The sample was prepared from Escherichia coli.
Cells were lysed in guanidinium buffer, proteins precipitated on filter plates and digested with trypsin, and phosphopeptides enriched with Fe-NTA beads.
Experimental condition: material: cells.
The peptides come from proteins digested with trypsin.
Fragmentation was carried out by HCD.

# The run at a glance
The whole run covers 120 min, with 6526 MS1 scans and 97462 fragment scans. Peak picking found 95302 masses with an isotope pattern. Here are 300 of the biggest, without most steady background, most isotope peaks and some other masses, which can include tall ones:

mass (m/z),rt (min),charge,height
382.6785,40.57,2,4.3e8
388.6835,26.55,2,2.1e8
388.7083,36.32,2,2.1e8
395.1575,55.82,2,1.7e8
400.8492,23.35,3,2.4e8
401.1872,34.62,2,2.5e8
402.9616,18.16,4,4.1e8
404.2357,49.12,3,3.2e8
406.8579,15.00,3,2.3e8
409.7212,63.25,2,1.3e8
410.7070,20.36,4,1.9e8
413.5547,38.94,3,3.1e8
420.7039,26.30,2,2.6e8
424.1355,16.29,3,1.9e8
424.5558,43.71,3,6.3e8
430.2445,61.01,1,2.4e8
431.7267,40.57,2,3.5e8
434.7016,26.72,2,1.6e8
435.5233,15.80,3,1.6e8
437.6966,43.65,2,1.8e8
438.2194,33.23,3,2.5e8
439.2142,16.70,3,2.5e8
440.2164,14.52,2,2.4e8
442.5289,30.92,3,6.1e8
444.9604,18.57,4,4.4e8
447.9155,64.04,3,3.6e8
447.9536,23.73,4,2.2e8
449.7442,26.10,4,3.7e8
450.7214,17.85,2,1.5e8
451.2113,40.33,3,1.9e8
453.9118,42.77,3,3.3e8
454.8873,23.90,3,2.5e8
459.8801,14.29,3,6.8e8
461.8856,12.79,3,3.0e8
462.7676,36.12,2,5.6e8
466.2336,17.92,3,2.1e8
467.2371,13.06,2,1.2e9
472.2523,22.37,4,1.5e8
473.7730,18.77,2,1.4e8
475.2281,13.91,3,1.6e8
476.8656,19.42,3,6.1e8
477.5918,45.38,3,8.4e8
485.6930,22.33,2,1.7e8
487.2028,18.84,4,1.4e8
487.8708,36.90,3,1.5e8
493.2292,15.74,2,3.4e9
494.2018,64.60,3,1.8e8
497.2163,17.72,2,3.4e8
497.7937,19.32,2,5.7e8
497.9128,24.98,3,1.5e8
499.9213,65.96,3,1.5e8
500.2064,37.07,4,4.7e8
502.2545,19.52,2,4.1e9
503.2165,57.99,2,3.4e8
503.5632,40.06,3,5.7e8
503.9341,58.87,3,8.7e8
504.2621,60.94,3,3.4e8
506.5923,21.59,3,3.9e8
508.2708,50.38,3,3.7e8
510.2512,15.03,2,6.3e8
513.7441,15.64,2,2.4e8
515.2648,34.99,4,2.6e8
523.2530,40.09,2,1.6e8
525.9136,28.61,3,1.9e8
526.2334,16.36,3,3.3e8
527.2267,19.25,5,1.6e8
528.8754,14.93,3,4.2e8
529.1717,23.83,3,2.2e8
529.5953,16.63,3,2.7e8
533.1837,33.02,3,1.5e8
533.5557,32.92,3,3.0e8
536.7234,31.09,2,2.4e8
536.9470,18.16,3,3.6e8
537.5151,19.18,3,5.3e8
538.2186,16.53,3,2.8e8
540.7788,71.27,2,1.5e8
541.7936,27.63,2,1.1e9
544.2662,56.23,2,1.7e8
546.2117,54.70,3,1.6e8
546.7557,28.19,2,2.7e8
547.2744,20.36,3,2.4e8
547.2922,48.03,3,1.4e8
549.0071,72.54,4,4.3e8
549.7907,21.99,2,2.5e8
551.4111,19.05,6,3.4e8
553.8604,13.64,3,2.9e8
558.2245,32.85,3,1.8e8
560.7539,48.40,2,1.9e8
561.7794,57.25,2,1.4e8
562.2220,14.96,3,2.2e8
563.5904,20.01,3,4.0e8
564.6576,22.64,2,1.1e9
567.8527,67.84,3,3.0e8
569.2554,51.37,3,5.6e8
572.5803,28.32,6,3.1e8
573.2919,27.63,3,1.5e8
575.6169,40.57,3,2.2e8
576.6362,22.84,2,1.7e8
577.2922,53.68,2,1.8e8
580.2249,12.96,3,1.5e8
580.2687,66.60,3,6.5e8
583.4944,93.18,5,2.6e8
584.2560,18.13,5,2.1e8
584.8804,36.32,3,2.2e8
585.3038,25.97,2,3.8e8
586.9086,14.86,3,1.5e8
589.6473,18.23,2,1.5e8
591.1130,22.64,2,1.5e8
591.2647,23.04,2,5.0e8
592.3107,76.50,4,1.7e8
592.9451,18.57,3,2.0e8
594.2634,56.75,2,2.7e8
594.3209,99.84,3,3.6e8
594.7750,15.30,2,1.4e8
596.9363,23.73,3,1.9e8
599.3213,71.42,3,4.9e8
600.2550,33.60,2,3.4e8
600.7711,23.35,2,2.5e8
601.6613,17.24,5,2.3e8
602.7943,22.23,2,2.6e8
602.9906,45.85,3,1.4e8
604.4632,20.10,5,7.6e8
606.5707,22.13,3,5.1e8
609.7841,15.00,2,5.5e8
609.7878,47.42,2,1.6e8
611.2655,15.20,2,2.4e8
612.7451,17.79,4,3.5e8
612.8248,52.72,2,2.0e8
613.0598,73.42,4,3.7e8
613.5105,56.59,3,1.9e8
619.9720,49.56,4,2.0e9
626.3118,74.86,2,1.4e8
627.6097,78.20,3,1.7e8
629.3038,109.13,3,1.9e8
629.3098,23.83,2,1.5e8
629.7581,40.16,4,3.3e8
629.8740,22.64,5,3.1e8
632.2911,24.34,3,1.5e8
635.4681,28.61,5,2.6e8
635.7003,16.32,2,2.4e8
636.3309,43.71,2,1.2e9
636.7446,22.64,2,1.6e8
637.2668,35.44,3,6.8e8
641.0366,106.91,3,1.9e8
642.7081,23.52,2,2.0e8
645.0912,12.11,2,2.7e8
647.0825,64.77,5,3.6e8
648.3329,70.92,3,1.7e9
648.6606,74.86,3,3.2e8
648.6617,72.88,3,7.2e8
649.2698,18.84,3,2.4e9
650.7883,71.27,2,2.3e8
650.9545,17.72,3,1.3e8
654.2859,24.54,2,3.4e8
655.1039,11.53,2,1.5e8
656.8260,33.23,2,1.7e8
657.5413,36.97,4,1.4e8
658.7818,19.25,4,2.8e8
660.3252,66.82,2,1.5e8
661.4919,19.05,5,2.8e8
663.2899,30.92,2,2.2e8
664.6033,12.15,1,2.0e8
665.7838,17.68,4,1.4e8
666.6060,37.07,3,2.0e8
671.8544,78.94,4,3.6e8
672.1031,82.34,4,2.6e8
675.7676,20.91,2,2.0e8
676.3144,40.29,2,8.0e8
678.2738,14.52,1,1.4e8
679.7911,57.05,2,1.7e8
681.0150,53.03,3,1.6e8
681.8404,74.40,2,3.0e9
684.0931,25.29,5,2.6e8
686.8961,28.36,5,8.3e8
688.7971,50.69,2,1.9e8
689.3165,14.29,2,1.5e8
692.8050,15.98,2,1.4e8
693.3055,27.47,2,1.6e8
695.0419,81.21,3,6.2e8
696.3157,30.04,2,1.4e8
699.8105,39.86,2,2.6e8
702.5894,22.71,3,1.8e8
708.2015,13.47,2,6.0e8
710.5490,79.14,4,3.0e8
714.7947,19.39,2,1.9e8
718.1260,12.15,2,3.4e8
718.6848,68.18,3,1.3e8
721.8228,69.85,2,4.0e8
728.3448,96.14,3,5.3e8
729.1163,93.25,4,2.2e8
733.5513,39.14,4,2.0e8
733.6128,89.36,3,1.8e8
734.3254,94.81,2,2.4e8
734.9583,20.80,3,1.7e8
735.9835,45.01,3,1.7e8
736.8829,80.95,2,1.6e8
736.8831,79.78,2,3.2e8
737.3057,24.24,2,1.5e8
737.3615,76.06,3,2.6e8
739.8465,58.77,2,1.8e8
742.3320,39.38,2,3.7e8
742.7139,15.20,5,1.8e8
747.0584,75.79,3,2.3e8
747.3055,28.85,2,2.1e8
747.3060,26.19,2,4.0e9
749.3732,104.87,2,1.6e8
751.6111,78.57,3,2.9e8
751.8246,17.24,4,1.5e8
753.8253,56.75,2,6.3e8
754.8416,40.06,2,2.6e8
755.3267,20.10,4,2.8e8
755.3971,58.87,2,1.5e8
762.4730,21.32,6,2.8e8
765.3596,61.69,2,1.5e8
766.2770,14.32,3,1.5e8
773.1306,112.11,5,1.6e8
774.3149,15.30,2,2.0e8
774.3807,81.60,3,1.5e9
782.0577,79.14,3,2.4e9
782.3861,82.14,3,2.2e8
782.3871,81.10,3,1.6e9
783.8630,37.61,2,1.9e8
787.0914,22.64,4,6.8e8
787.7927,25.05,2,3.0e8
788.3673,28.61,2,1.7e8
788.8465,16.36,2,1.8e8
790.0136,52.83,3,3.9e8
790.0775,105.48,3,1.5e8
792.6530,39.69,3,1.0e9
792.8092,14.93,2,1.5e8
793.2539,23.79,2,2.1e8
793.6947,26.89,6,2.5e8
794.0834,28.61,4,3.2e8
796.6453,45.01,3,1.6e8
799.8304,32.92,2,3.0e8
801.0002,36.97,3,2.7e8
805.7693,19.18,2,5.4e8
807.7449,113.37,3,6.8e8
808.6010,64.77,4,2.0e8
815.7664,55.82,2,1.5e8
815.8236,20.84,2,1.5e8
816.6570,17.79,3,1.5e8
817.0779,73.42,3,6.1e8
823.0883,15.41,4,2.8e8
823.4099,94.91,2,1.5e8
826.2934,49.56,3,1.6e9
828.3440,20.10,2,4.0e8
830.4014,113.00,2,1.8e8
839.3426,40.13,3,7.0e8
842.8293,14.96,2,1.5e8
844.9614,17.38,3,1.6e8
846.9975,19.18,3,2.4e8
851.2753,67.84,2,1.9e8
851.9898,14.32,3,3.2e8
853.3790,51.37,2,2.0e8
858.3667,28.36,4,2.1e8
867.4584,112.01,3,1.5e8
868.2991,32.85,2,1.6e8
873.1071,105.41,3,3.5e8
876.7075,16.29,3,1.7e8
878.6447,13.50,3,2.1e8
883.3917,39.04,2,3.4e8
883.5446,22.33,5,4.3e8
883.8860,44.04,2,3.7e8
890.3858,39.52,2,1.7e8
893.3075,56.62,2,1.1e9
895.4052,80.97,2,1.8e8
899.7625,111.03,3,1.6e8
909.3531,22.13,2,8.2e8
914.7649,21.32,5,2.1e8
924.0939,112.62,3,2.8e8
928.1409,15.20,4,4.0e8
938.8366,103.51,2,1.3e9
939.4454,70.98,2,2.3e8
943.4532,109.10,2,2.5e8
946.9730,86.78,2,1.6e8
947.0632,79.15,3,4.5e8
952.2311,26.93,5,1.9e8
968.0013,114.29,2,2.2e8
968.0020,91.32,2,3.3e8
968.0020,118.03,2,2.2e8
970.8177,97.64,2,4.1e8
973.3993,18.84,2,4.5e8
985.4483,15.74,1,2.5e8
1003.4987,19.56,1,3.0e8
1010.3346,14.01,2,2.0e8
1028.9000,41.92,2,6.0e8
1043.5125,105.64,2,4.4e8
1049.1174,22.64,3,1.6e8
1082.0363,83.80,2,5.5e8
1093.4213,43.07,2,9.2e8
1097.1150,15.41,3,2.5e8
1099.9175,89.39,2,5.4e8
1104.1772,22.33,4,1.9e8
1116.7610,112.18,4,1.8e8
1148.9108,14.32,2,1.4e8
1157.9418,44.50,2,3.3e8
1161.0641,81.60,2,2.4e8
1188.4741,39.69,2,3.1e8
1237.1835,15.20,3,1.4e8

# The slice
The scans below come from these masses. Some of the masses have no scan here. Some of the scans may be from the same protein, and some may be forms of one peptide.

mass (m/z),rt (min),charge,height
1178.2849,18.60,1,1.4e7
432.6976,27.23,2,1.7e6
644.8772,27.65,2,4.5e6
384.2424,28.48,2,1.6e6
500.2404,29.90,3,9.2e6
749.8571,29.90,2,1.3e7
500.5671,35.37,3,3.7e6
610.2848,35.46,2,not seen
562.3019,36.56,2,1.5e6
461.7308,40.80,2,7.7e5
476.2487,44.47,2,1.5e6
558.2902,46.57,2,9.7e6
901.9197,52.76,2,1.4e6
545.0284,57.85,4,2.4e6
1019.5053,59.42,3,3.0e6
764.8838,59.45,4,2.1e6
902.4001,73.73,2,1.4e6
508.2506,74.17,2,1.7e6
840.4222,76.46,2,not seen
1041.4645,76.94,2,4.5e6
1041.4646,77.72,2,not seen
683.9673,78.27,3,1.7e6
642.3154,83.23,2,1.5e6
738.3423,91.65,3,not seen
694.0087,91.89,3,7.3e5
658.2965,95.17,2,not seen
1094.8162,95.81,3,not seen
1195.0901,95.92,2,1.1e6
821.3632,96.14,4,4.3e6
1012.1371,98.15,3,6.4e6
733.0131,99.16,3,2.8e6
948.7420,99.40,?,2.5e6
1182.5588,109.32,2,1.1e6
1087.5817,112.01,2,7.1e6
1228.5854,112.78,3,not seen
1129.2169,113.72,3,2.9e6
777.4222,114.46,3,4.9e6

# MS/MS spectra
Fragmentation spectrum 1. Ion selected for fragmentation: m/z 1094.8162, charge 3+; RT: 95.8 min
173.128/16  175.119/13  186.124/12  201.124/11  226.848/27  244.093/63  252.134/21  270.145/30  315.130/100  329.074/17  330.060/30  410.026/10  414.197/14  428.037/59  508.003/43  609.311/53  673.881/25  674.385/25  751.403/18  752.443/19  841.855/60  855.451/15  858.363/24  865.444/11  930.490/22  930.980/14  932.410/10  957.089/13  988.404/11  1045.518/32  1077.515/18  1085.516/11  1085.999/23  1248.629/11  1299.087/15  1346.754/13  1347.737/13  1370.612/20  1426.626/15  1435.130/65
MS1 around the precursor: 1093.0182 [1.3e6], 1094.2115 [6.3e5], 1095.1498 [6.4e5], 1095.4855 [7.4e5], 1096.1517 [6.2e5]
Sequence: DQAVPPTINLDNPDEGC(gsh)DLDFVPHEAR
Assignment confidence: speculative
From: 3-oxoacyl-[acyl-carrier-protein] synthase 2 (fabF, P0AAI7), if the peptide is right
Assignments: 175.119 y1 | 244.093 b2 | 315.130 b3 | 414.197 b4 | 609.311 y5 | 855.451 y7 | 1435.130 y23^2

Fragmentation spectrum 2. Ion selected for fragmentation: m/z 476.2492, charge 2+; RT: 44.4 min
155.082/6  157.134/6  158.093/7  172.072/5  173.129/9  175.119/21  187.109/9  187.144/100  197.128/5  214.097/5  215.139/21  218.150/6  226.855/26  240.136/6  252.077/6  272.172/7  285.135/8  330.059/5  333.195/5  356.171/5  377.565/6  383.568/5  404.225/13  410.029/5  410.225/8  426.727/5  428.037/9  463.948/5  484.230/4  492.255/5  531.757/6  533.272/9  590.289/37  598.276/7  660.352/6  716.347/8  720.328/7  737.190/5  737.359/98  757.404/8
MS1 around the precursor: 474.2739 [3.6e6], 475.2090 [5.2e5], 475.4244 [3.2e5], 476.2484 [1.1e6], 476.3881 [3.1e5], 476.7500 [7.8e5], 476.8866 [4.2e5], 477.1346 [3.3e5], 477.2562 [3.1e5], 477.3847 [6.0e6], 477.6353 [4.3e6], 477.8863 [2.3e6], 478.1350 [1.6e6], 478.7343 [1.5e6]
Sequence: TIFGEAASR
Assignment confidence: firm
From: 3-oxoacyl-[acyl-carrier-protein] synthase 2 (fabF, P0AAI7)
Assignments: 158.093 y1-NH3 | 175.119 y1 | 187.144 a2 | 197.128 b2-H2O | 215.139 b2 | 333.195 y3 | 404.225 y4 | 533.272 y5 | 590.289 y6 | 720.328 y7-NH3 | 737.359 y7

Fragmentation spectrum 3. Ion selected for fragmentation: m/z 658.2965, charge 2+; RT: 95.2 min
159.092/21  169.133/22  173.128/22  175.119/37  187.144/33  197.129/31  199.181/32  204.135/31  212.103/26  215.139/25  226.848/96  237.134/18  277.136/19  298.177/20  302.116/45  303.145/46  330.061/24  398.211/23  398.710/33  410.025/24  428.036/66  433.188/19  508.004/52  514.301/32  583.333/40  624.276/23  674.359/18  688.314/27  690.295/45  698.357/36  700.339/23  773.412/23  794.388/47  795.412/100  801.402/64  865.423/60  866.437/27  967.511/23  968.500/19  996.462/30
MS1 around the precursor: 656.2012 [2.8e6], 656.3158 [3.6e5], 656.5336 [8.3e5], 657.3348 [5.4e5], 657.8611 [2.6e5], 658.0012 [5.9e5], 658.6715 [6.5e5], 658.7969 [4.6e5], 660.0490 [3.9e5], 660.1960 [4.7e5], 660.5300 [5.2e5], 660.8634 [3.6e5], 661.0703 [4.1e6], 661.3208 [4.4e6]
Sequence: STMMAGLSYAHF
Assignment confidence: good
From: MltA-interacting protein (mipA, P0A908)
Assignments: 302.116 b3-H2O | 303.145 y2 | 624.276 y5 | 794.388 y7 | 865.423 y8 | 996.462 y9

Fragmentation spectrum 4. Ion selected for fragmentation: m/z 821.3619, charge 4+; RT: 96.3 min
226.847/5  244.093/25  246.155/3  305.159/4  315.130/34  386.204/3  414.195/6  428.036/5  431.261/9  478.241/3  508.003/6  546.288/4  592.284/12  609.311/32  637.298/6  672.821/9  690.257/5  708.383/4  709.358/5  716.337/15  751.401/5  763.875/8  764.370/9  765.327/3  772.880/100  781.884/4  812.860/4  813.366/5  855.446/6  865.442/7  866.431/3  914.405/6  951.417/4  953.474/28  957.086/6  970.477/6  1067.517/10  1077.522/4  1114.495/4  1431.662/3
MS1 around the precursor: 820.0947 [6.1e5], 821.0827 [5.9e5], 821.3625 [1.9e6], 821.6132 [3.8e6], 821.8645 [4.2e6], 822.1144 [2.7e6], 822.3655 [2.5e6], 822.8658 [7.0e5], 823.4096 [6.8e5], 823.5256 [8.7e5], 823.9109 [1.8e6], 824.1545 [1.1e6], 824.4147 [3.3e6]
Sequence: DQAVPPTINLDNPDEGC(gsh)DLDFVPHEAR
Assignment confidence: speculative
From: 3-oxoacyl-[acyl-carrier-protein] synthase 2 (fabF, P0AAI7), if the peptide is right
Assignments: 244.093 b2 | 246.155 y2 | 305.159 y5^2 | 315.130 b3 | 386.204 a4 | 414.195 b4 | 592.284 y5-NH3 | 609.311 y5 | 708.383 y6 | 709.358 b7 | 855.446 y7 | 957.086 y23^3 | 970.477 y8

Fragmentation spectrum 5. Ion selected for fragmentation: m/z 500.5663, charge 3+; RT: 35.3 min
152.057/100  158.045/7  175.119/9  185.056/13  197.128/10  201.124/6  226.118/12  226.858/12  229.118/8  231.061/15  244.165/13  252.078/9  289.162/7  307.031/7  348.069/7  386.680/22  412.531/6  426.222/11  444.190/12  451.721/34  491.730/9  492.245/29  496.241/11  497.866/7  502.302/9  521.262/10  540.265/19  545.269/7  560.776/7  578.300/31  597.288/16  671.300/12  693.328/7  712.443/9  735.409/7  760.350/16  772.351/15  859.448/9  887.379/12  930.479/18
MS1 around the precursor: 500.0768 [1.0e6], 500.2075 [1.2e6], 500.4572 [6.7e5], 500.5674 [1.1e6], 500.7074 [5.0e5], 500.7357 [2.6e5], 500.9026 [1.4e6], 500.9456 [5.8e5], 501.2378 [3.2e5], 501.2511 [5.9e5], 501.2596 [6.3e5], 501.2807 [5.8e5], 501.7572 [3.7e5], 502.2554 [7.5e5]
Sequence: N(deam)DNPQAASRPWDK
Assignment confidence: tentative
Alternatives: NDN(deam)PQAASRPWDK, speculative
From: 3-oxoacyl-[acyl-carrier-protein] synthase 2 (fabF, P0AAI7), if the peptide is right
Assignments (top candidate): 231.061 b2 | 521.262 y9-NH3^2 | 545.269 y4 | 578.300 y10^2 | 859.448 y7 | 930.479 y8

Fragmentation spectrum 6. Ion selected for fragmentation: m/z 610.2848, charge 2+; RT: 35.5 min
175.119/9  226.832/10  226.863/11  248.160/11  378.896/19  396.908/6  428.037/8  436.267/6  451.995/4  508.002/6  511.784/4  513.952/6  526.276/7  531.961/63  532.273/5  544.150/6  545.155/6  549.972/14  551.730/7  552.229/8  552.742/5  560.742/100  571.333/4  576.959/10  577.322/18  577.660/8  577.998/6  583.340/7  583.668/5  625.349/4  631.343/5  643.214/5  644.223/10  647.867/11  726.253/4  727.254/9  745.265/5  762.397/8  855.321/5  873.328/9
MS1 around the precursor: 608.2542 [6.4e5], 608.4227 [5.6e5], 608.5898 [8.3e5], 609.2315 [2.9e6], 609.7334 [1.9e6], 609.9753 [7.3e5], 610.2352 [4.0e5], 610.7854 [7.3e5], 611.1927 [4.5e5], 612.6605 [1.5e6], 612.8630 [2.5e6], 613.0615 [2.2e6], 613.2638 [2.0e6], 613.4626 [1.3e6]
Sequence: GDADVMVAGGAEK
Assignment confidence: fair
From: 3-oxoacyl-[acyl-carrier-protein] synthase 2 (fabF, P0AAI7), if the peptide is right
Assignments: 532.273 y6 | 631.343 y7 | 762.397 y8

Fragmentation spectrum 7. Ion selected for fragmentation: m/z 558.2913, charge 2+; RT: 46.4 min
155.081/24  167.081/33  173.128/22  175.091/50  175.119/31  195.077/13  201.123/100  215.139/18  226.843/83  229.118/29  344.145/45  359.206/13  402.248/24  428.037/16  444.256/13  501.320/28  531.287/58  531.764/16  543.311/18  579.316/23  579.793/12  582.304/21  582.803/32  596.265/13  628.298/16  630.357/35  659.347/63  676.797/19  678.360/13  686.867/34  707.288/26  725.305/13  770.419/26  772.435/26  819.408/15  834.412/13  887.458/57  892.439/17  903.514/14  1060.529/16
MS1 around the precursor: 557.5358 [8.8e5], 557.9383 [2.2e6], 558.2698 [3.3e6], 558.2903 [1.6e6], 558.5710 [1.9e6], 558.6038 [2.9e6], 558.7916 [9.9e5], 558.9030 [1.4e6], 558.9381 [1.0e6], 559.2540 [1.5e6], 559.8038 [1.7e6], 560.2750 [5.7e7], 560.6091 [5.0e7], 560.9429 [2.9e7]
Sequence: DIDIQSPTAR
Assignment confidence: firm
From: Elongation factor P-like protein (yeiP, P0A6P0)
Assignments: 175.119 y1 | 201.123 a2 | 229.118 b2 | 344.145 b3 | 444.256 y4 | 531.287 y5 | 659.347 y6 | 772.435 y7 | 887.458 y8
Likely interfering peptide: EMAHQQIGM(ox)EVLNR (3+, m/z 557.94): 402.248 y3 | 630.357 y5 | 725.305 b6 | 834.412 y7

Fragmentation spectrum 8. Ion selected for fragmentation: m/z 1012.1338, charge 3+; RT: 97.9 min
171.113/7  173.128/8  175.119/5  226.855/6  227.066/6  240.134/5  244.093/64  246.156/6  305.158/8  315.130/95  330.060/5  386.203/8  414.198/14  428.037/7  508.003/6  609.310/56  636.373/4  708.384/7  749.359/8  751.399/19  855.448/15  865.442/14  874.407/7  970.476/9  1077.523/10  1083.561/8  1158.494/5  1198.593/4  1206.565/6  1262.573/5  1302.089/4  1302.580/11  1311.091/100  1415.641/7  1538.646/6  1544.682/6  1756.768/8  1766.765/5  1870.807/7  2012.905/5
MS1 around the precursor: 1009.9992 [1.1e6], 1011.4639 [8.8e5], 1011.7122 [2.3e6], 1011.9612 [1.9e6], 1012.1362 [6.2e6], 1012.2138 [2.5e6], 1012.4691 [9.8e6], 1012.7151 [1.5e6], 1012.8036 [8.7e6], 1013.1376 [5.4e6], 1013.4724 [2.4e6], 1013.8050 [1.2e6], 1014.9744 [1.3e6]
Sequence: DQAVPPTINLDNPDEGC(cam)DLDFVPHEAR
Assignment confidence: firm
From: 3-oxoacyl-[acyl-carrier-protein] synthase 2 (fabF, P0AAI7)
Assignments: 171.113 int(AV) | 175.119 y1 | 227.066 b2-NH3 | 244.093 b2 | 246.156 y2 | 305.158 y5^2 | 315.130 b3 | 386.203 a4 | 414.198 b4 | 609.310 y5 | 636.373 int(PPTINL) | 708.384 y6 | 855.448 y7 | 970.476 y8 | 1083.561 y9 | 1198.593 y10 | 1262.573 y22^2 | 1302.089 y23-H2O^2 | 1302.580 y23-NH3^2 | 1311.091 y23^2 | 1415.641 y12 | 1544.682 y13 | 1756.768 y15 | 1870.807 y16

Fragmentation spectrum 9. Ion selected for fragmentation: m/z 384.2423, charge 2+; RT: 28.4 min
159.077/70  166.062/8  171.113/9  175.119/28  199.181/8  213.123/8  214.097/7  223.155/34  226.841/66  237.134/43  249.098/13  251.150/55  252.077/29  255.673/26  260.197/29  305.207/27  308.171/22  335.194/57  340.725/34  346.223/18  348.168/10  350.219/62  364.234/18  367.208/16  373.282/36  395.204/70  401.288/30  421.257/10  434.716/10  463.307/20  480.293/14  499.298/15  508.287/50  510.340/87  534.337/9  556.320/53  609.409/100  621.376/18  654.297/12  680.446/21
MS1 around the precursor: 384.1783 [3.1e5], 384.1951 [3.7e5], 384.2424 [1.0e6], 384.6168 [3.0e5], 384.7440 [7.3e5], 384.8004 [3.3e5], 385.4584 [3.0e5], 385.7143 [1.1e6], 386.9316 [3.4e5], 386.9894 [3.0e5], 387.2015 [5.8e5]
Sequence: SAVHILK
Assignment confidence: firm
Assignments: 159.077 b2 | 171.113 int(AV) | 223.155 int(HI-CO) | 237.134 int(VH) | 251.150 int(HI) | 255.673 y4^2 | 260.197 y2 | 305.207 y5^2 | 308.171 int(AVH) | 340.725 y6^2 | 350.219 int(VHI) | 364.234 int(HIL) | 367.208 a4 | 373.282 y3 | 395.204 b4 | 421.257 int(AVHI) | 480.293 a5 | 508.287 b5 | 510.340 y4 | 609.409 y5 | 621.376 b6 | 680.446 y6

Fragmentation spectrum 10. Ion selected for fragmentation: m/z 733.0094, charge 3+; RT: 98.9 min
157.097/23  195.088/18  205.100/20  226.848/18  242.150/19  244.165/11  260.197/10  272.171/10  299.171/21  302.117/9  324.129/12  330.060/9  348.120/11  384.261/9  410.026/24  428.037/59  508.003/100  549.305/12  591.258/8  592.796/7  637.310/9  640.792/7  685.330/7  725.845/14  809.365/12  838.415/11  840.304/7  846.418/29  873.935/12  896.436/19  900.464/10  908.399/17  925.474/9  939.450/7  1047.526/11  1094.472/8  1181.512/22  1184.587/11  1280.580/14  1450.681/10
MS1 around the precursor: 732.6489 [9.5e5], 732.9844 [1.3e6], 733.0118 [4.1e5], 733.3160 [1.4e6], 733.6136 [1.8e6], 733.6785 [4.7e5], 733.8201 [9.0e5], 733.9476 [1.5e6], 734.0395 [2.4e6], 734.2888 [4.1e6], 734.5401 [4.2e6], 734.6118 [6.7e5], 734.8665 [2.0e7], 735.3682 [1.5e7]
Sequence: STMMAGLSYAHFTQYGYLR
Assignment confidence: good
From: MltA-interacting protein (mipA, P0A908)
Assignments: 302.117 b3-H2O | 592.796 y9^2 | 838.415 y14^2 | 873.935 y15^2 | 900.464 y7 | 939.450 y16^2 | 1047.526 y8 | 1184.587 y9

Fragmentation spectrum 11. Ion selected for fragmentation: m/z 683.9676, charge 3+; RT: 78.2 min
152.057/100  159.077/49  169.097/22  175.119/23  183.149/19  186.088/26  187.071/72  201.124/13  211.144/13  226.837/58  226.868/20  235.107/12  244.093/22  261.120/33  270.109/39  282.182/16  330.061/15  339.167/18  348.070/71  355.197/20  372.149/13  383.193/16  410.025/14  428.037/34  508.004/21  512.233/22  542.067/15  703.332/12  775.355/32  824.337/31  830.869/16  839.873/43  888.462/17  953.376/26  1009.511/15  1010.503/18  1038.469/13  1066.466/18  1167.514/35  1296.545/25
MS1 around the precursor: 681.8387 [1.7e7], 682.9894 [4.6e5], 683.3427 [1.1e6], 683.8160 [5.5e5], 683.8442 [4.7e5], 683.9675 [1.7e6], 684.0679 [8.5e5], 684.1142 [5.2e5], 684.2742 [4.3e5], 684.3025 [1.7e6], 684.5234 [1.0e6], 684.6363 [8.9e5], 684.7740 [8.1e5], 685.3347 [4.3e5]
Sequence: GEGQPGDIETLEQLC(gsh)R
Assignment confidence: good
From: NADH-quinone oxidoreductase subunit F (nuoF, P31979)
Assignments: 159.077 a2 | 175.119 y1 | 187.071 b2 | 244.093 b3 | 270.109 int(PGD) | 372.149 b4 | 383.193 int(PGDI) | 512.233 int(PGDIE) | 824.337 y4 | 830.869 y12-H2O^2 | 839.873 y12^2 | 953.376 y5 | 1066.466 y6 | 1167.514 y7 | 1296.545 y8

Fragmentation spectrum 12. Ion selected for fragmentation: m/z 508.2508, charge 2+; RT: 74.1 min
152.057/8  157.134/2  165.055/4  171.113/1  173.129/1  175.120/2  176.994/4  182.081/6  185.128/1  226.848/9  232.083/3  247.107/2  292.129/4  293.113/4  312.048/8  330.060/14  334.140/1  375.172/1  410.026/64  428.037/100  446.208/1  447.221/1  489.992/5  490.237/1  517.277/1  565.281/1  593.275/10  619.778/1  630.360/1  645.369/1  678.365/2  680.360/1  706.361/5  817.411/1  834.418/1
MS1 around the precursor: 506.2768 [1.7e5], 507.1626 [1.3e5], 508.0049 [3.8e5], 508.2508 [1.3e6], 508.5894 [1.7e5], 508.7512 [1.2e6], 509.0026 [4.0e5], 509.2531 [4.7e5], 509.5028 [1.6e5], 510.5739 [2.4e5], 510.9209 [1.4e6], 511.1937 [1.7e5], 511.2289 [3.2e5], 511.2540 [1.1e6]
Sequence: KMDAFIQY
Assignment confidence: good
From: 3-oxoacyl-[acyl-carrier-protein] synthase 2 (fabF, P0AAI7)
Assignments: 182.081 y1 | 292.129 y2-H2O | 293.113 y2-NH3 | 375.172 b3 | 446.208 b4 | 565.281 a5 | 593.275 b5 | 678.365 a6 | 706.361 b6 | 834.418 b7

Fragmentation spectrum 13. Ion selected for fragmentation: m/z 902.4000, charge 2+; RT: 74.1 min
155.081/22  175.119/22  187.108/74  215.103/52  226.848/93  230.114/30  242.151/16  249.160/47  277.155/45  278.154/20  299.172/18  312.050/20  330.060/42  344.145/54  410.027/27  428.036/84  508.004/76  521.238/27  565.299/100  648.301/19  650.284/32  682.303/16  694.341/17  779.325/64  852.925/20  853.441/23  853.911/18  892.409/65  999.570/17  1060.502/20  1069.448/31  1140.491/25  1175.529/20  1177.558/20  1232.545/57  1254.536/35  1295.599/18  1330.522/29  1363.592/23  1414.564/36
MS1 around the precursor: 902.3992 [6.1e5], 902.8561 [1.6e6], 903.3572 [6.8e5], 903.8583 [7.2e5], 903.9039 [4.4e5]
Sequence: YLLC(cam)NADEMEPGTYK
Assignment confidence: firm
From: NADH-quinone oxidoreductase subunit F (nuoF, P31979)
Assignments: 249.160 a2 | 277.155 b2 | 565.299 y5 | 694.341 y6 | 1069.448 y9 | 1140.491 y10 | 1254.536 y11 | 1414.564 y12

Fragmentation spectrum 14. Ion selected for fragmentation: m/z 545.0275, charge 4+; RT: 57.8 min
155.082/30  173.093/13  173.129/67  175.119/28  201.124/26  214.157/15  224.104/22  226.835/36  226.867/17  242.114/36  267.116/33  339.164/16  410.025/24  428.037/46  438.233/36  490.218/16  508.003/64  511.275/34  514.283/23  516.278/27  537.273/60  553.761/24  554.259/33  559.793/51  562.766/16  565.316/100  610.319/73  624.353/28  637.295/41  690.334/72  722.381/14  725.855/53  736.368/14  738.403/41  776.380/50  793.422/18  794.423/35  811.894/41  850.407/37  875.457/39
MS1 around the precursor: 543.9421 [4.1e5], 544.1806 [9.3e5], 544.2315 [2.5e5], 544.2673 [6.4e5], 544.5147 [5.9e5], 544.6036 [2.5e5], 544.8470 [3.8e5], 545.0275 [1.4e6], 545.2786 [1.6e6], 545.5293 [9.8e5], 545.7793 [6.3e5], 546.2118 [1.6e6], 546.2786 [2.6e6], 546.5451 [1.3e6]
Sequence: GPSISIATAC(cam)TSGVHNIGHAAR
Assignment confidence: firm
From: 3-oxoacyl-[acyl-carrier-protein] synthase 2 (fabF, P0AAI7)
Assignments: 155.082 b2 | 173.093 int(AT) | 173.129 int(SI-CO) | 175.119 y1 | 201.124 int(SI) | 224.104 b3-H2O | 242.114 b3 | 438.233 y8^2 | 511.275 y5 | 516.278 y10^2 | 559.793 y11^2 | 610.319 y12^2 | 624.353 y6 | 690.334 y13^2 | 725.855 y14^2 | 738.403 y7 | 776.380 y15^2 | 811.894 y16^2 | 875.457 y8

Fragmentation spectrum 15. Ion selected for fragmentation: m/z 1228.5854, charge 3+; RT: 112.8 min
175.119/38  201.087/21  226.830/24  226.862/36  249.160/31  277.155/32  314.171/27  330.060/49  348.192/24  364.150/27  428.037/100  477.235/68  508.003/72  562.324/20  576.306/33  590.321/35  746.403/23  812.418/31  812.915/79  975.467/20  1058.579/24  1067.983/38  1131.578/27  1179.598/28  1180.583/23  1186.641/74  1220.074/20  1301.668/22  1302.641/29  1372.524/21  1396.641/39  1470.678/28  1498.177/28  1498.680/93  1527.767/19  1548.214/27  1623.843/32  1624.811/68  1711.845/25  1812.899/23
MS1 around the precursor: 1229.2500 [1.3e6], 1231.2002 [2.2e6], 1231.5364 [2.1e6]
Sequence: IYAELVGFGMSSDAYHMTSPPENGAGAALAMANALR
Assignment confidence: good
From: 3-oxoacyl-[acyl-carrier-protein] synthase 2 (fabF, P0AAI7)
Assignments: 175.119 y1 | 249.160 a2 | 277.155 b2 | 314.171 int(AEL) | 348.192 b3 | 364.150 int(YAE) | 477.235 b4 | 562.324 a5 | 590.321 b5 | 746.403 b7 | 812.418 y17^2 | 1058.579 y11 | 1186.641 y13 | 1498.177 y30^2 | 1498.680 y30^2 13C | 1623.843 y17

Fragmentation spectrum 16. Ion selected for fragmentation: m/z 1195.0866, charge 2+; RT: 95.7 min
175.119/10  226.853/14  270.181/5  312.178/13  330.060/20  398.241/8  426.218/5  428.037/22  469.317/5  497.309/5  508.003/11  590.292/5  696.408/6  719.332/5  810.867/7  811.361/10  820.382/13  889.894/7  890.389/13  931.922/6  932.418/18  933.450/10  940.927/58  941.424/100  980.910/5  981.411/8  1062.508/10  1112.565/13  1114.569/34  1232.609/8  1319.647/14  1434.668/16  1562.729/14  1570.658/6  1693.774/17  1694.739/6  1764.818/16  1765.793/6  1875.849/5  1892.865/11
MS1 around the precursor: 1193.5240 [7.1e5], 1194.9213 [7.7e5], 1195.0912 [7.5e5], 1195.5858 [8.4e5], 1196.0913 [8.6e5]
Sequence: GIVAGVQAMQDSGLEITEENATR
Assignment confidence: firm
From: 3-oxoacyl-[acyl-carrier-protein] synthase 2 (fabF, P0AAI7)
Assignments: 175.119 y1 | 270.181 b3 | 398.241 b5 | 469.317 a6 | 497.309 b6 | 590.292 y5 | 696.408 b8 | 719.332 y6 | 820.382 y7 | 1062.508 y9 | 1232.609 y11 | 1319.647 y12 | 1434.668 y13 | 1562.729 y14 | 1693.774 y15 | 1764.818 y16 | 1875.849 y17-NH3 | 1892.865 y17

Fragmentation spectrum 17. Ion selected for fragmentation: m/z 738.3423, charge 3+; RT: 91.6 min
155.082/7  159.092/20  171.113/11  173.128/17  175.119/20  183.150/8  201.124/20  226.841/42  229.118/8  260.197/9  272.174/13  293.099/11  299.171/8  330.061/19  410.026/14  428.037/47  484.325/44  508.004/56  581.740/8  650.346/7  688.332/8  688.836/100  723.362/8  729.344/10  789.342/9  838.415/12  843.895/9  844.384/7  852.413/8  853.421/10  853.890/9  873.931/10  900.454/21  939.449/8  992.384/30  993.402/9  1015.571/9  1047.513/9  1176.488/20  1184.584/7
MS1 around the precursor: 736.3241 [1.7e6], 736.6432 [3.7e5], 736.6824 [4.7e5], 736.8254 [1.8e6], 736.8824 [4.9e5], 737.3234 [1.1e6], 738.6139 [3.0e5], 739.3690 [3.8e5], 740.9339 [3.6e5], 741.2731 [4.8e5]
Against scan 10, this peptide measures about 16.00 Da heavier. Shared peaks include scan 10's y7, y8, y9, y14^2, y15^2 and y16^2.
Sequence: STM(ox)MAGLSYAHFTQYGYLR
Assignment confidence: fair
Alternatives: STMM(ox)AGLSYAHFTQYGYLR, speculative
From: MltA-interacting protein (mipA, P0A908)
Assignments (top candidate): 175.119 y1 | 838.415 y14^2 | 873.931 y15^2 | 900.454 y7 | 939.449 y16^2 | 1047.513 y8 | 1184.584 y9

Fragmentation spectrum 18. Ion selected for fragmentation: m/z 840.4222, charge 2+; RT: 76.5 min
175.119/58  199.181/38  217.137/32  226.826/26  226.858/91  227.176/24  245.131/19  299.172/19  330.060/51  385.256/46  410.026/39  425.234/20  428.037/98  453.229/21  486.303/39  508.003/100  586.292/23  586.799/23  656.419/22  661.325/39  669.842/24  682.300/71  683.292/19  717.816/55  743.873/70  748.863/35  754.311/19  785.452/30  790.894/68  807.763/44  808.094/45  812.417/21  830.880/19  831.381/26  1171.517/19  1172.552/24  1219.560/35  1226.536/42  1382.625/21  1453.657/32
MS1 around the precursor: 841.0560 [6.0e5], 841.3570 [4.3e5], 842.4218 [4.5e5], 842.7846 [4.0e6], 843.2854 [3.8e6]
Sequence: IIAYGDADVMVAGGAEK
Assignment confidence: tentative
From: 3-oxoacyl-[acyl-carrier-protein] synthase 2 (fabF, P0AAI7), if the peptide is right
Assignments: 199.181 a2 | 227.176 b2 | 683.292 y14-NH3^2 | 1219.560 y13 | 1382.625 y14 | 1453.657 y15

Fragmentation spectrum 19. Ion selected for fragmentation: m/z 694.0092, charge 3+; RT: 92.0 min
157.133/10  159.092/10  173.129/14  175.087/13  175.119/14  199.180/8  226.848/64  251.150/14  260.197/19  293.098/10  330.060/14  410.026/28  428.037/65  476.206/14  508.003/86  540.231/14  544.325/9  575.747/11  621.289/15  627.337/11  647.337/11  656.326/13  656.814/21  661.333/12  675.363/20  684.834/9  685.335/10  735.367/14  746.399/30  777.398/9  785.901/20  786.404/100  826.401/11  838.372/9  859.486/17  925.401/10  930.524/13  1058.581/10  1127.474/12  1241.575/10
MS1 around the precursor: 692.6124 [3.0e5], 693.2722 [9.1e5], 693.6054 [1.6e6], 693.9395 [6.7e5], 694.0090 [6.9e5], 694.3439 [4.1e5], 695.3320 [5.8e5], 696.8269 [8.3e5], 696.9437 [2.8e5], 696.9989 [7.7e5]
Sequence: HMTSPPENGAGAALAMANALR
Assignment confidence: good
From: 3-oxoacyl-[acyl-carrier-protein] synthase 2 (fabF, P0AAI7)
Assignments: 175.119 y1 | 476.206 b9^2 | 540.231 b11^2 | 544.325 y5 | 575.747 b12^2 | 675.363 y6 | 746.399 y7 | 859.486 y8 | 930.524 y9 | 1058.581 y11

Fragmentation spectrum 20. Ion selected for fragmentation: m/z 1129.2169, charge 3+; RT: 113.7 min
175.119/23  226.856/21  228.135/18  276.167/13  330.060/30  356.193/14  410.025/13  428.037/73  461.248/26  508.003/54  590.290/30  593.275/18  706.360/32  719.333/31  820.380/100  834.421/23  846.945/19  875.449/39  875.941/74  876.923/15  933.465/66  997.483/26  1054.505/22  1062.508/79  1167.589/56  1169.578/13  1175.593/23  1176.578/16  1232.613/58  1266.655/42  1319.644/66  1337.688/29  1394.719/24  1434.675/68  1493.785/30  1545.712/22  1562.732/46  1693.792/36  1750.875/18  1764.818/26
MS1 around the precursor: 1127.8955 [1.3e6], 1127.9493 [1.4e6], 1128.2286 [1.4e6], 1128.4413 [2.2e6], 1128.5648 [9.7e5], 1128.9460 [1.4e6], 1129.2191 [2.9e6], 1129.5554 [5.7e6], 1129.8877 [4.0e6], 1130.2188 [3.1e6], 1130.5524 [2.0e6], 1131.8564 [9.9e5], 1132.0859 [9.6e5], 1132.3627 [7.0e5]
Against scan 16, this peptide measures about 996.47 Da heavier. Shared peaks include scan 16's y6, y7, y9, y11, y12, y13, y14 and y16. Shifted by that mass: scan 16's b3 to 1266.655 (b11 here), b5 to 1394.719 (b13 here), b6 to 1493.785 (b14 here).
Sequence: KMDAFIQYGIVAGVQAMQDSGLEITEENATR
Assignment confidence: firm
From: 3-oxoacyl-[acyl-carrier-protein] synthase 2 (fabF, P0AAI7)
Assignments: 175.119 y1 | 228.135 int(VQ) | 276.167 y2 | 356.193 int(AGVQ) | 461.248 y4 | 590.290 y5 | 593.275 b5 | 706.360 b6 | 719.333 y6 | 820.380 y7 | 834.421 b7 | 846.945 b16^2 | 933.465 y8 | 997.483 b8 | 1054.505 b9 | 1062.508 y9 | 1167.589 b10 | 1175.593 y10 | 1232.613 y11 | 1266.655 b11 | 1319.644 y12 | 1337.688 b12 | 1394.719 b13 | 1434.675 y13 | 1493.785 b14 | 1545.712 y14-NH3 | 1562.732 y14 | 1764.818 y16

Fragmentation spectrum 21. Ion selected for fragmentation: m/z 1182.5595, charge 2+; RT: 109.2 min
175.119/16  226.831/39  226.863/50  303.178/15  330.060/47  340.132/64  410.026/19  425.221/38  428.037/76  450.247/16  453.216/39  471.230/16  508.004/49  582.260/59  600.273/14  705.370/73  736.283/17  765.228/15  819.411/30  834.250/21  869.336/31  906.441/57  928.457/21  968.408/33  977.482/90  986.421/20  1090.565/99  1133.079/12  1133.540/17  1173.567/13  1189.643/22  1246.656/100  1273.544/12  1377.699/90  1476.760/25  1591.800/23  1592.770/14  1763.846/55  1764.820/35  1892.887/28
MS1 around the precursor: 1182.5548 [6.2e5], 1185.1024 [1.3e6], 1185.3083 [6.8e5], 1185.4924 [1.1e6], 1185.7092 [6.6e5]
Sequence: EPMLEGDDVMGVIASNPSAFGAR with an M+1 precursor
Assignment confidence: firm
Assignments: 175.119 y1 | 303.178 y3 | 340.132 b3-H2O | 450.247 y4 | 453.216 b4-H2O | 471.230 b4 | 582.260 b5-H2O | 600.273 b5 | 705.370 y7 | 819.411 y8 | 869.336 b8-H2O | 906.441 y9 | 968.408 b9-H2O | 977.482 y10 | 986.421 b9 | 1090.565 y11 | 1189.643 y12 | 1246.656 y13 | 1273.544 b12 | 1377.699 y14 | 1476.760 y15 | 1591.800 y16 | 1763.846 y18 | 1892.887 y19

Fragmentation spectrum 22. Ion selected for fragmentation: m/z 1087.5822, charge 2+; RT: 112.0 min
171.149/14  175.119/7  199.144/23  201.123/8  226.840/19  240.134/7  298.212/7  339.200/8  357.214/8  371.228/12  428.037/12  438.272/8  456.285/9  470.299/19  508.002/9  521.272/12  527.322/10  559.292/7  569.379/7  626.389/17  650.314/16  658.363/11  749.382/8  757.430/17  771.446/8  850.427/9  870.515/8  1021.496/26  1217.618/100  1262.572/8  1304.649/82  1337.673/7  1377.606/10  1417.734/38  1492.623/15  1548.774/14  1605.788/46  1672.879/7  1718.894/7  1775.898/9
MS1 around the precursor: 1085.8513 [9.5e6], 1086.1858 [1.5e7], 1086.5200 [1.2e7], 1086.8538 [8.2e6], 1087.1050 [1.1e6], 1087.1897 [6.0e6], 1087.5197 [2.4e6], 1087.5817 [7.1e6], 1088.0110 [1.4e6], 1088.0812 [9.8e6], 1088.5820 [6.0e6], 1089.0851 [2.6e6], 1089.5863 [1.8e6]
Sequence: VVVTGLGMLSPVGNTVESTWK
Assignment confidence: firm
From: 3-oxoacyl-[acyl-carrier-protein] synthase 2 (fabF, P0AAI7)
Assignments: 171.149 a2 | 199.144 b2 | 201.123 int(VT) | 298.212 b3 | 357.214 int(VVTG) | 371.228 int(VTGL) | 438.272 b5-H2O | 456.285 b5 | 521.272 y4 | 626.389 b7 | 650.314 y5 | 749.382 y6 | 757.430 b8 | 850.427 y7 | 870.515 b9 | 1021.496 y9 | 1217.618 y11 | 1304.649 y12 | 1417.734 y13 | 1548.774 y14 | 1605.788 y15 | 1718.894 y16 | 1775.898 y17

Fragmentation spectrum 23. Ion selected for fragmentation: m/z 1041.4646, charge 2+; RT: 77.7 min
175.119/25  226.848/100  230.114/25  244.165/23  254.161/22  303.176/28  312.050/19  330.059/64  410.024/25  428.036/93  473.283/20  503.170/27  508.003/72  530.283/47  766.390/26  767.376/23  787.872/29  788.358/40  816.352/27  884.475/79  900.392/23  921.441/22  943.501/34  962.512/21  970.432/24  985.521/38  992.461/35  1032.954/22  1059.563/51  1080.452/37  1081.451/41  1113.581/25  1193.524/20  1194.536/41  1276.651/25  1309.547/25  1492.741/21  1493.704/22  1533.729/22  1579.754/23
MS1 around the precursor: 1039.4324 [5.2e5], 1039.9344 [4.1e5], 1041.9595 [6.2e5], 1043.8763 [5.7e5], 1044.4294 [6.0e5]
Sequence: DSDNASTDYQTPWQAVGAR
Assignment confidence: firm
Assignments: 175.119 y1 | 303.176 y3 | 473.283 y5 | 503.170 b5 | 884.475 y8 | 985.521 y9 | 1032.954 p-NH3^2 | 1113.581 y10 | 1276.651 y11 | 1579.754 y14

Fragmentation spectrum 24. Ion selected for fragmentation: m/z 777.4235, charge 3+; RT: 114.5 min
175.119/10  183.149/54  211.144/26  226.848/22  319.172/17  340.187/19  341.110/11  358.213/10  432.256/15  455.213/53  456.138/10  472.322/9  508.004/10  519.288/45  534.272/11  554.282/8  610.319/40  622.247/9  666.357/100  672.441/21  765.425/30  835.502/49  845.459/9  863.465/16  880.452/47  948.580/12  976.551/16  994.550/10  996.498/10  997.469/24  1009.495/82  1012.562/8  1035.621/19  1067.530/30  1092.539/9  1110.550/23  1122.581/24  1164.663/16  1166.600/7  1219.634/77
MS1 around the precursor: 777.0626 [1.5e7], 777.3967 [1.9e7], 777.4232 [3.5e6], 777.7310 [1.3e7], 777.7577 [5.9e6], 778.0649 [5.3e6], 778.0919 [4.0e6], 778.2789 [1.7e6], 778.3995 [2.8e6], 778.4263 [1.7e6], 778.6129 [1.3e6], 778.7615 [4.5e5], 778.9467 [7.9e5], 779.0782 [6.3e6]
Sequence: SMTGHLLGAAGAVESIYSILALR
Assignment confidence: good
From: 3-oxoacyl-[acyl-carrier-protein] synthase 2 (fabF, P0AAI7)
Assignments: 175.119 y1 | 472.322 y4 | 534.272 b12^2 | 672.441 y6 | 835.502 y7 | 948.580 y8 | 996.498 b11 | 1035.621 y9 | 1067.530 b12 | 1164.663 y10 | 1166.600 b13

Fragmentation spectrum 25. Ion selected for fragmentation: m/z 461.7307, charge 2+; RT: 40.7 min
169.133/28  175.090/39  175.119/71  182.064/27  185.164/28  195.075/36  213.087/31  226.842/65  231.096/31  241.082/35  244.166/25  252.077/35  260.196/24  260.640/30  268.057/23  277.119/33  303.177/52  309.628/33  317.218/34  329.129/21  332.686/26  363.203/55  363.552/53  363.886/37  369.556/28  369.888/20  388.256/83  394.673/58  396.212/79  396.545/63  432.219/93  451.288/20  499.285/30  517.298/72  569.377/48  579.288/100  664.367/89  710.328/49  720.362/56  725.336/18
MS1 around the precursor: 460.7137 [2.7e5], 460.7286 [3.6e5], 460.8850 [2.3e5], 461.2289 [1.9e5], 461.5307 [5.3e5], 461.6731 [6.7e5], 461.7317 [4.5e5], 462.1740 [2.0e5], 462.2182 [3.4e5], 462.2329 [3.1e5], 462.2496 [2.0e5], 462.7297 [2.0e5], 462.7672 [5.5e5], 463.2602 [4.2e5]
Sequence: EEFEAGIK
Assignment confidence: firm
From: NADH-quinone oxidoreductase subunit F (nuoF, P31979)
Assignments: 231.096 a2 | 241.082 b2-H2O | 260.196 y2 | 317.218 y3 | 332.686 y6^2 | 388.256 y4 | 499.285 y5-H2O | 517.298 y5 | 664.367 y6

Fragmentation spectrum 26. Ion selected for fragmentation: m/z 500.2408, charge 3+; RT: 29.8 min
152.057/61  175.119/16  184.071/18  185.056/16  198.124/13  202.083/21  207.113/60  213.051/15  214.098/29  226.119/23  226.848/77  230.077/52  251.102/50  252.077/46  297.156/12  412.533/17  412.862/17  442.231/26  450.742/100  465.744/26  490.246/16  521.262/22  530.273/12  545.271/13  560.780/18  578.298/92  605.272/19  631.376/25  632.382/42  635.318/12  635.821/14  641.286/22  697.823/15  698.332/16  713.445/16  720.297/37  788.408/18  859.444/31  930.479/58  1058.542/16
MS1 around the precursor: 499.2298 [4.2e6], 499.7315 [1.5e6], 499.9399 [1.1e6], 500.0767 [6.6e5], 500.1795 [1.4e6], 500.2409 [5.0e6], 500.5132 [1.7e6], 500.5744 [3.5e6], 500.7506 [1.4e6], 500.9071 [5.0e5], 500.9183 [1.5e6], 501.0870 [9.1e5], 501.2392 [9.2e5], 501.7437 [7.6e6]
Sequence: NDNPQAASRPWDK
Assignment confidence: firm
From: 3-oxoacyl-[acyl-carrier-protein] synthase 2 (fabF, P0AAI7)
Assignments: 202.083 a2 | 213.051 b2-NH3 | 230.077 b2 | 297.156 int(PQA) | 465.744 y8^2 | 521.262 y9-NH3^2 | 545.271 y4 | 578.298 y10^2 | 635.318 y11^2 | 635.821 y11^2 13C | 788.408 y6 | 859.444 y7 | 930.479 y8 | 1058.542 y9

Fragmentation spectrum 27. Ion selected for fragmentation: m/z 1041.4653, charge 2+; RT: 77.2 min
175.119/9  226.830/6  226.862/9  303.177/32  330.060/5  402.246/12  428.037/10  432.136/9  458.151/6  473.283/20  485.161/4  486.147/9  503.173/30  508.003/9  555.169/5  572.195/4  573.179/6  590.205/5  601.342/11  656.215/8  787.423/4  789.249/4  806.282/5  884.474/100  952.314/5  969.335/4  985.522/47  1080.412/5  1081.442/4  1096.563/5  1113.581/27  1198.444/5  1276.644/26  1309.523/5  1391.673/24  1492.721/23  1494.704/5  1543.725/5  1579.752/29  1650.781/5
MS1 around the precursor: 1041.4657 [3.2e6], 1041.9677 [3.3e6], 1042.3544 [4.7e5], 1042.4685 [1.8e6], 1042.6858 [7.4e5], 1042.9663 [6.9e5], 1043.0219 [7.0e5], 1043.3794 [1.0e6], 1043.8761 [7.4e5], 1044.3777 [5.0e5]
The same precursor as scan 23. The peaks in common include scan 23's y1, y3, y5, y8, y9, y10, y11 and y14.
Sequence: DSDNASTDYQTPWQAVGAR
Assignment confidence: firm
Assignments: 175.119 y1 | 303.177 y3 | 402.246 y4 | 432.136 b4 | 473.283 y5 | 485.161 b5-H2O | 486.147 b5-NH3 | 503.173 b5 | 572.195 b6-H2O | 573.179 b6-NH3 | 590.205 b6 | 601.342 y6 | 787.423 y7 | 789.249 b8-NH3 | 806.282 b8 | 884.474 y8 | 952.314 b9-NH3 | 969.335 b9 | 985.522 y9 | 1096.563 y10-NH3 | 1113.581 y10 | 1198.444 b11 | 1276.644 y11 | 1391.673 y12 | 1492.721 y13 | 1579.752 y14 | 1650.781 y15

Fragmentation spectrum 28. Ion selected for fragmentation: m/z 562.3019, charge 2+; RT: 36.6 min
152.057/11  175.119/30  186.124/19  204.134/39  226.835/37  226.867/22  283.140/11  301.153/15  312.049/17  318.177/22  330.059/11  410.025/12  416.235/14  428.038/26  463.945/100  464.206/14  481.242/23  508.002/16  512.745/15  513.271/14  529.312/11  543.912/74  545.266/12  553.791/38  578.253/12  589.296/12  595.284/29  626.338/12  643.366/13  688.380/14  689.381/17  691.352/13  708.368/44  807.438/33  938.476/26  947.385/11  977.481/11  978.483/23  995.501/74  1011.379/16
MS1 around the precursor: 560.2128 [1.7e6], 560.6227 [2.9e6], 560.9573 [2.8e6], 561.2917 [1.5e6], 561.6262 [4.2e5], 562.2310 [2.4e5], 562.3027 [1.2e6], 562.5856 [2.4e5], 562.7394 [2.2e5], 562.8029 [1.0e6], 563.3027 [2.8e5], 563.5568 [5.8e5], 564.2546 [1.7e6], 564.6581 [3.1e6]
Sequence: KGMVLNYNGK
Assignment confidence: firm
From: Elongation factor P-like protein (yeiP, P0A6P0)
Assignments: 186.124 b2 | 204.134 y2 | 301.153 y3-NH3 | 318.177 y3 | 416.235 b4 | 481.242 y4 | 529.312 b5 | 553.791 p-NH3^2 | 578.253 y5-NH3 | 595.284 y5 | 626.338 b6-NH3 | 643.366 b6 | 708.368 y6 | 807.438 y7 | 938.476 y8 | 977.481 b9 | 978.483 y9-NH3 | 995.501 y9

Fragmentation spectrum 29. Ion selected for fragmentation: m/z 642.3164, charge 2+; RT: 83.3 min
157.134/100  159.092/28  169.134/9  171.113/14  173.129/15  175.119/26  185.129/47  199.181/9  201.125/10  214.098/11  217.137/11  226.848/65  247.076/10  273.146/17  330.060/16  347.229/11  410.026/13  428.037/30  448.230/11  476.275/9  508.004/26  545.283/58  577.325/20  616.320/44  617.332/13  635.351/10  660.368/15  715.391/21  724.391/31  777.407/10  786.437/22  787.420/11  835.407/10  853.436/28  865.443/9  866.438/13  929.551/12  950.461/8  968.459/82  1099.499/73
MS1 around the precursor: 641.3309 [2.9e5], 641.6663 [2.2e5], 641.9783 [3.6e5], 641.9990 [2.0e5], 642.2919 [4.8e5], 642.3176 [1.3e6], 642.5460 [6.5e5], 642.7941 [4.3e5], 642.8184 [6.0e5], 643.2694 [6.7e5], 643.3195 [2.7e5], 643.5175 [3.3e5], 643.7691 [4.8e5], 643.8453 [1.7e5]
Sequence: ALMDEFTETVK
Assignment confidence: firm
Assignments: 157.134 a2 | 173.129 int(TV-CO) | 185.129 b2 | 201.125 int(TV) | 247.076 int(MD) | 347.229 y3 | 476.275 y4 | 577.325 y5 | 724.391 y6 | 835.407 y7-H2O | 853.436 y7 | 950.461 y8-H2O | 968.459 y8 | 1099.499 y9

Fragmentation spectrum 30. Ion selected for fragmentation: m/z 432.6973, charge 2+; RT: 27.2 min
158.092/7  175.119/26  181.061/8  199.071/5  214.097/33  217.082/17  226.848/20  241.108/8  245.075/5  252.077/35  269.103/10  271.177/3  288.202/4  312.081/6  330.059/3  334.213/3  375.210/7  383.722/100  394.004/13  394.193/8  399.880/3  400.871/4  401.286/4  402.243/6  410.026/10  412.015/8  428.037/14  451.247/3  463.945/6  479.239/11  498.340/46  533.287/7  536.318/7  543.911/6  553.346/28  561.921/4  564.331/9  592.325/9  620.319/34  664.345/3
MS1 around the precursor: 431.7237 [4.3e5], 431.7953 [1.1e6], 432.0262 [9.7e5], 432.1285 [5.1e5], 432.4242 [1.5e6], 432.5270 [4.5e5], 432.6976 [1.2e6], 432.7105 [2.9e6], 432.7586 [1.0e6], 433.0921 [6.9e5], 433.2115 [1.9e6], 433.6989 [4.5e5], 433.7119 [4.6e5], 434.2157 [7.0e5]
Sequence: DESMNIR
Assignment confidence: firm
From: NADH-quinone oxidoreductase subunit F (nuoF, P31979)
Assignments: 158.092 y1-NH3 | 175.119 y1 | 217.082 a2 | 245.075 b2 | 271.177 y2-NH3 | 288.202 y2 | 402.243 y3 | 533.287 y4 | 620.319 y5

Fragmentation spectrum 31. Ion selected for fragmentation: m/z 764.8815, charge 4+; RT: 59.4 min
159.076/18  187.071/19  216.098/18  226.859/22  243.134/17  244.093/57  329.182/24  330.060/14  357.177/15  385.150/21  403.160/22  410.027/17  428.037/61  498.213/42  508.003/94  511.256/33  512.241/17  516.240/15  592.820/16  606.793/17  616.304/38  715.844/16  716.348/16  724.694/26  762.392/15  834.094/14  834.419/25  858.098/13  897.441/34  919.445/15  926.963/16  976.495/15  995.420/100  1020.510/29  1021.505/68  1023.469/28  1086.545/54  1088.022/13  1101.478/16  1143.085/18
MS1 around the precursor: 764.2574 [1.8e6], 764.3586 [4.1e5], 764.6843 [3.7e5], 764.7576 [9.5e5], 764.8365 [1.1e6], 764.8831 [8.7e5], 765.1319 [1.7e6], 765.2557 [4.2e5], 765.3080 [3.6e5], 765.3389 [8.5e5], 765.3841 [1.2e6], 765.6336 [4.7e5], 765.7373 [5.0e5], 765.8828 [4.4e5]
Sequence: DAGIEASQIGYVNAHGTSTPAGDKAEAQAVK
Assignment confidence: good
From: 3-oxoacyl-[acyl-carrier-protein] synthase 2 (fabF, P0AAI7)
Assignments: 159.076 a2 | 187.071 b2 | 216.098 a3 | 244.093 b3 | 329.182 a4 | 357.177 b4 | 592.820 y12^2 | 724.694 y22^3 | 762.392 y23^3 | 834.094 y25^3 | 834.419 y17^2 | 926.963 y19^2 | 976.495 y20^2 | 1086.545 y22^2 | 1143.085 y23^2

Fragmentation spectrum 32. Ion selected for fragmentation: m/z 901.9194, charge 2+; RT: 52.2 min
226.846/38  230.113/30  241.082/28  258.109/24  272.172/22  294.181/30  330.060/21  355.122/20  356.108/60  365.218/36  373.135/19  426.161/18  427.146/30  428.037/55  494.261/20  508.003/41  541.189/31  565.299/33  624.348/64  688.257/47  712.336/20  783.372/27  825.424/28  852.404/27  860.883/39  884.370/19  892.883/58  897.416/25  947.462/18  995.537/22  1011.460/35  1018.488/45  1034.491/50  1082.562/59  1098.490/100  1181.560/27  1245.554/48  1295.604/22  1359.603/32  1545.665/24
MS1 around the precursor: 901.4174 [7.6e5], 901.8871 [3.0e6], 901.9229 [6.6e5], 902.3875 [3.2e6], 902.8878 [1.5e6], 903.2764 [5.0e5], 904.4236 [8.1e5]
Sequence: unknown

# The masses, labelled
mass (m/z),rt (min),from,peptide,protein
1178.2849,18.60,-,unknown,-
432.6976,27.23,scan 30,DESMNIR,nuoF
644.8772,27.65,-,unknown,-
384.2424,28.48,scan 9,SAVHILK,-
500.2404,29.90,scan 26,NDNPQAASRPWDK,fabF
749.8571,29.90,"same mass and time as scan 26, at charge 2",NDNPQAASRPWDK,fabF
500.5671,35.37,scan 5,N(deam)DNPQAASRPWDK (only a guess),"fabF, if the peptide is right"
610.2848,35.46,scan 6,GDADVMVAGGAEK (uncertain),"fabF, if the peptide is right"
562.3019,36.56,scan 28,KGMVLNYNGK,yeiP
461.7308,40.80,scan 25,EEFEAGIK,nuoF
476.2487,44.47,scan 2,TIFGEAASR,fabF
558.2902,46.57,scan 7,DIDIQSPTAR,yeiP
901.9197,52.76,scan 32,unknown,-
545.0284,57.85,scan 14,GPSISIATAC(cam)TSGVHNIGHAAR,fabF
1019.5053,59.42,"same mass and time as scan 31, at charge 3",DAGIEASQIGYVNAHGTSTPAGDKAEAQAVK,fabF
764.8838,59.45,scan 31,DAGIEASQIGYVNAHGTSTPAGDKAEAQAVK,fabF
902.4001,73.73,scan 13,YLLC(cam)NADEMEPGTYK,nuoF
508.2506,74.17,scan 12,KMDAFIQY,fabF
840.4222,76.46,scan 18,IIAYGDADVMVAGGAEK (uncertain),"fabF, if the peptide is right"
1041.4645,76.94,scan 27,DSDNASTDYQTPWQAVGAR,-
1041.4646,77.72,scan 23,DSDNASTDYQTPWQAVGAR,-
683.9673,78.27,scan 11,GEGQPGDIETLEQLC(gsh)R,nuoF
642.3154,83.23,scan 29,ALMDEFTETVK,-
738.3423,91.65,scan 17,STM(ox)MAGLSYAHFTQYGYLR (site uncertain),mipA
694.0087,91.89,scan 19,HMTSPPENGAGAALAMANALR,fabF
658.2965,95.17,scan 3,STMMAGLSYAHF,mipA
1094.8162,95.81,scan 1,DQAVPPTINLDNPDEGC(gsh)DLDFVPHEAR (only a guess),"fabF, if the peptide is right"
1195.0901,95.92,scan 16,GIVAGVQAMQDSGLEITEENATR,fabF
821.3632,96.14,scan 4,DQAVPPTINLDNPDEGC(gsh)DLDFVPHEAR (only a guess),"fabF, if the peptide is right"
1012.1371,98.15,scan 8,DQAVPPTINLDNPDEGC(cam)DLDFVPHEAR,fabF
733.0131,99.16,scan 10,STMMAGLSYAHFTQYGYLR,mipA
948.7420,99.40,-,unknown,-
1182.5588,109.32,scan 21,EPMLEGDDVMGVIASNPSAFGAR with an M+1 precursor,-
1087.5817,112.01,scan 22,VVVTGLGMLSPVGNTVESTWK,fabF
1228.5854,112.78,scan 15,IYAELVGFGMSSDAYHMTSPPENGAGAALAMANALR,fabF
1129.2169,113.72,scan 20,KMDAFIQYGIVAGVQAMQDSGLEITEENATR,fabF
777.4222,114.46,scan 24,SMTGHLLGAAGAVESIYSILALR,fabF

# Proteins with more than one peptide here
- Scans 2, 8, 12, 14, 15, 16, 19, 20, 22, 24, 26 and 31: 12 peptides of 3-oxoacyl-[acyl-carrier-protein] synthase 2 (fabF, P0AAI7). These scans cover residues 6-26, 70-100, 155-176, 213-225, 254-329 and 337-386 of its 413 residues. Scans 1, 4, 5, 6 and 18 may belong here too.
- Scans 3, 10 and 17: 2 peptides of MltA-interacting protein (mipA, P0A908). These scans cover residues 107-125 of its 248 residues.
- Scans 7 and 28: 2 peptides of Elongation factor P-like protein (yeiP, P0A6P0). These scans cover residues 9-18 and 24-33 of its 190 residues.
- Scans 11, 13, 25 and 30: 4 peptides of NADH-quinone oxidoreductase subunit F (nuoF, P31979). These scans cover residues 79-100, 374-389 and 417-424 of its 445 residues.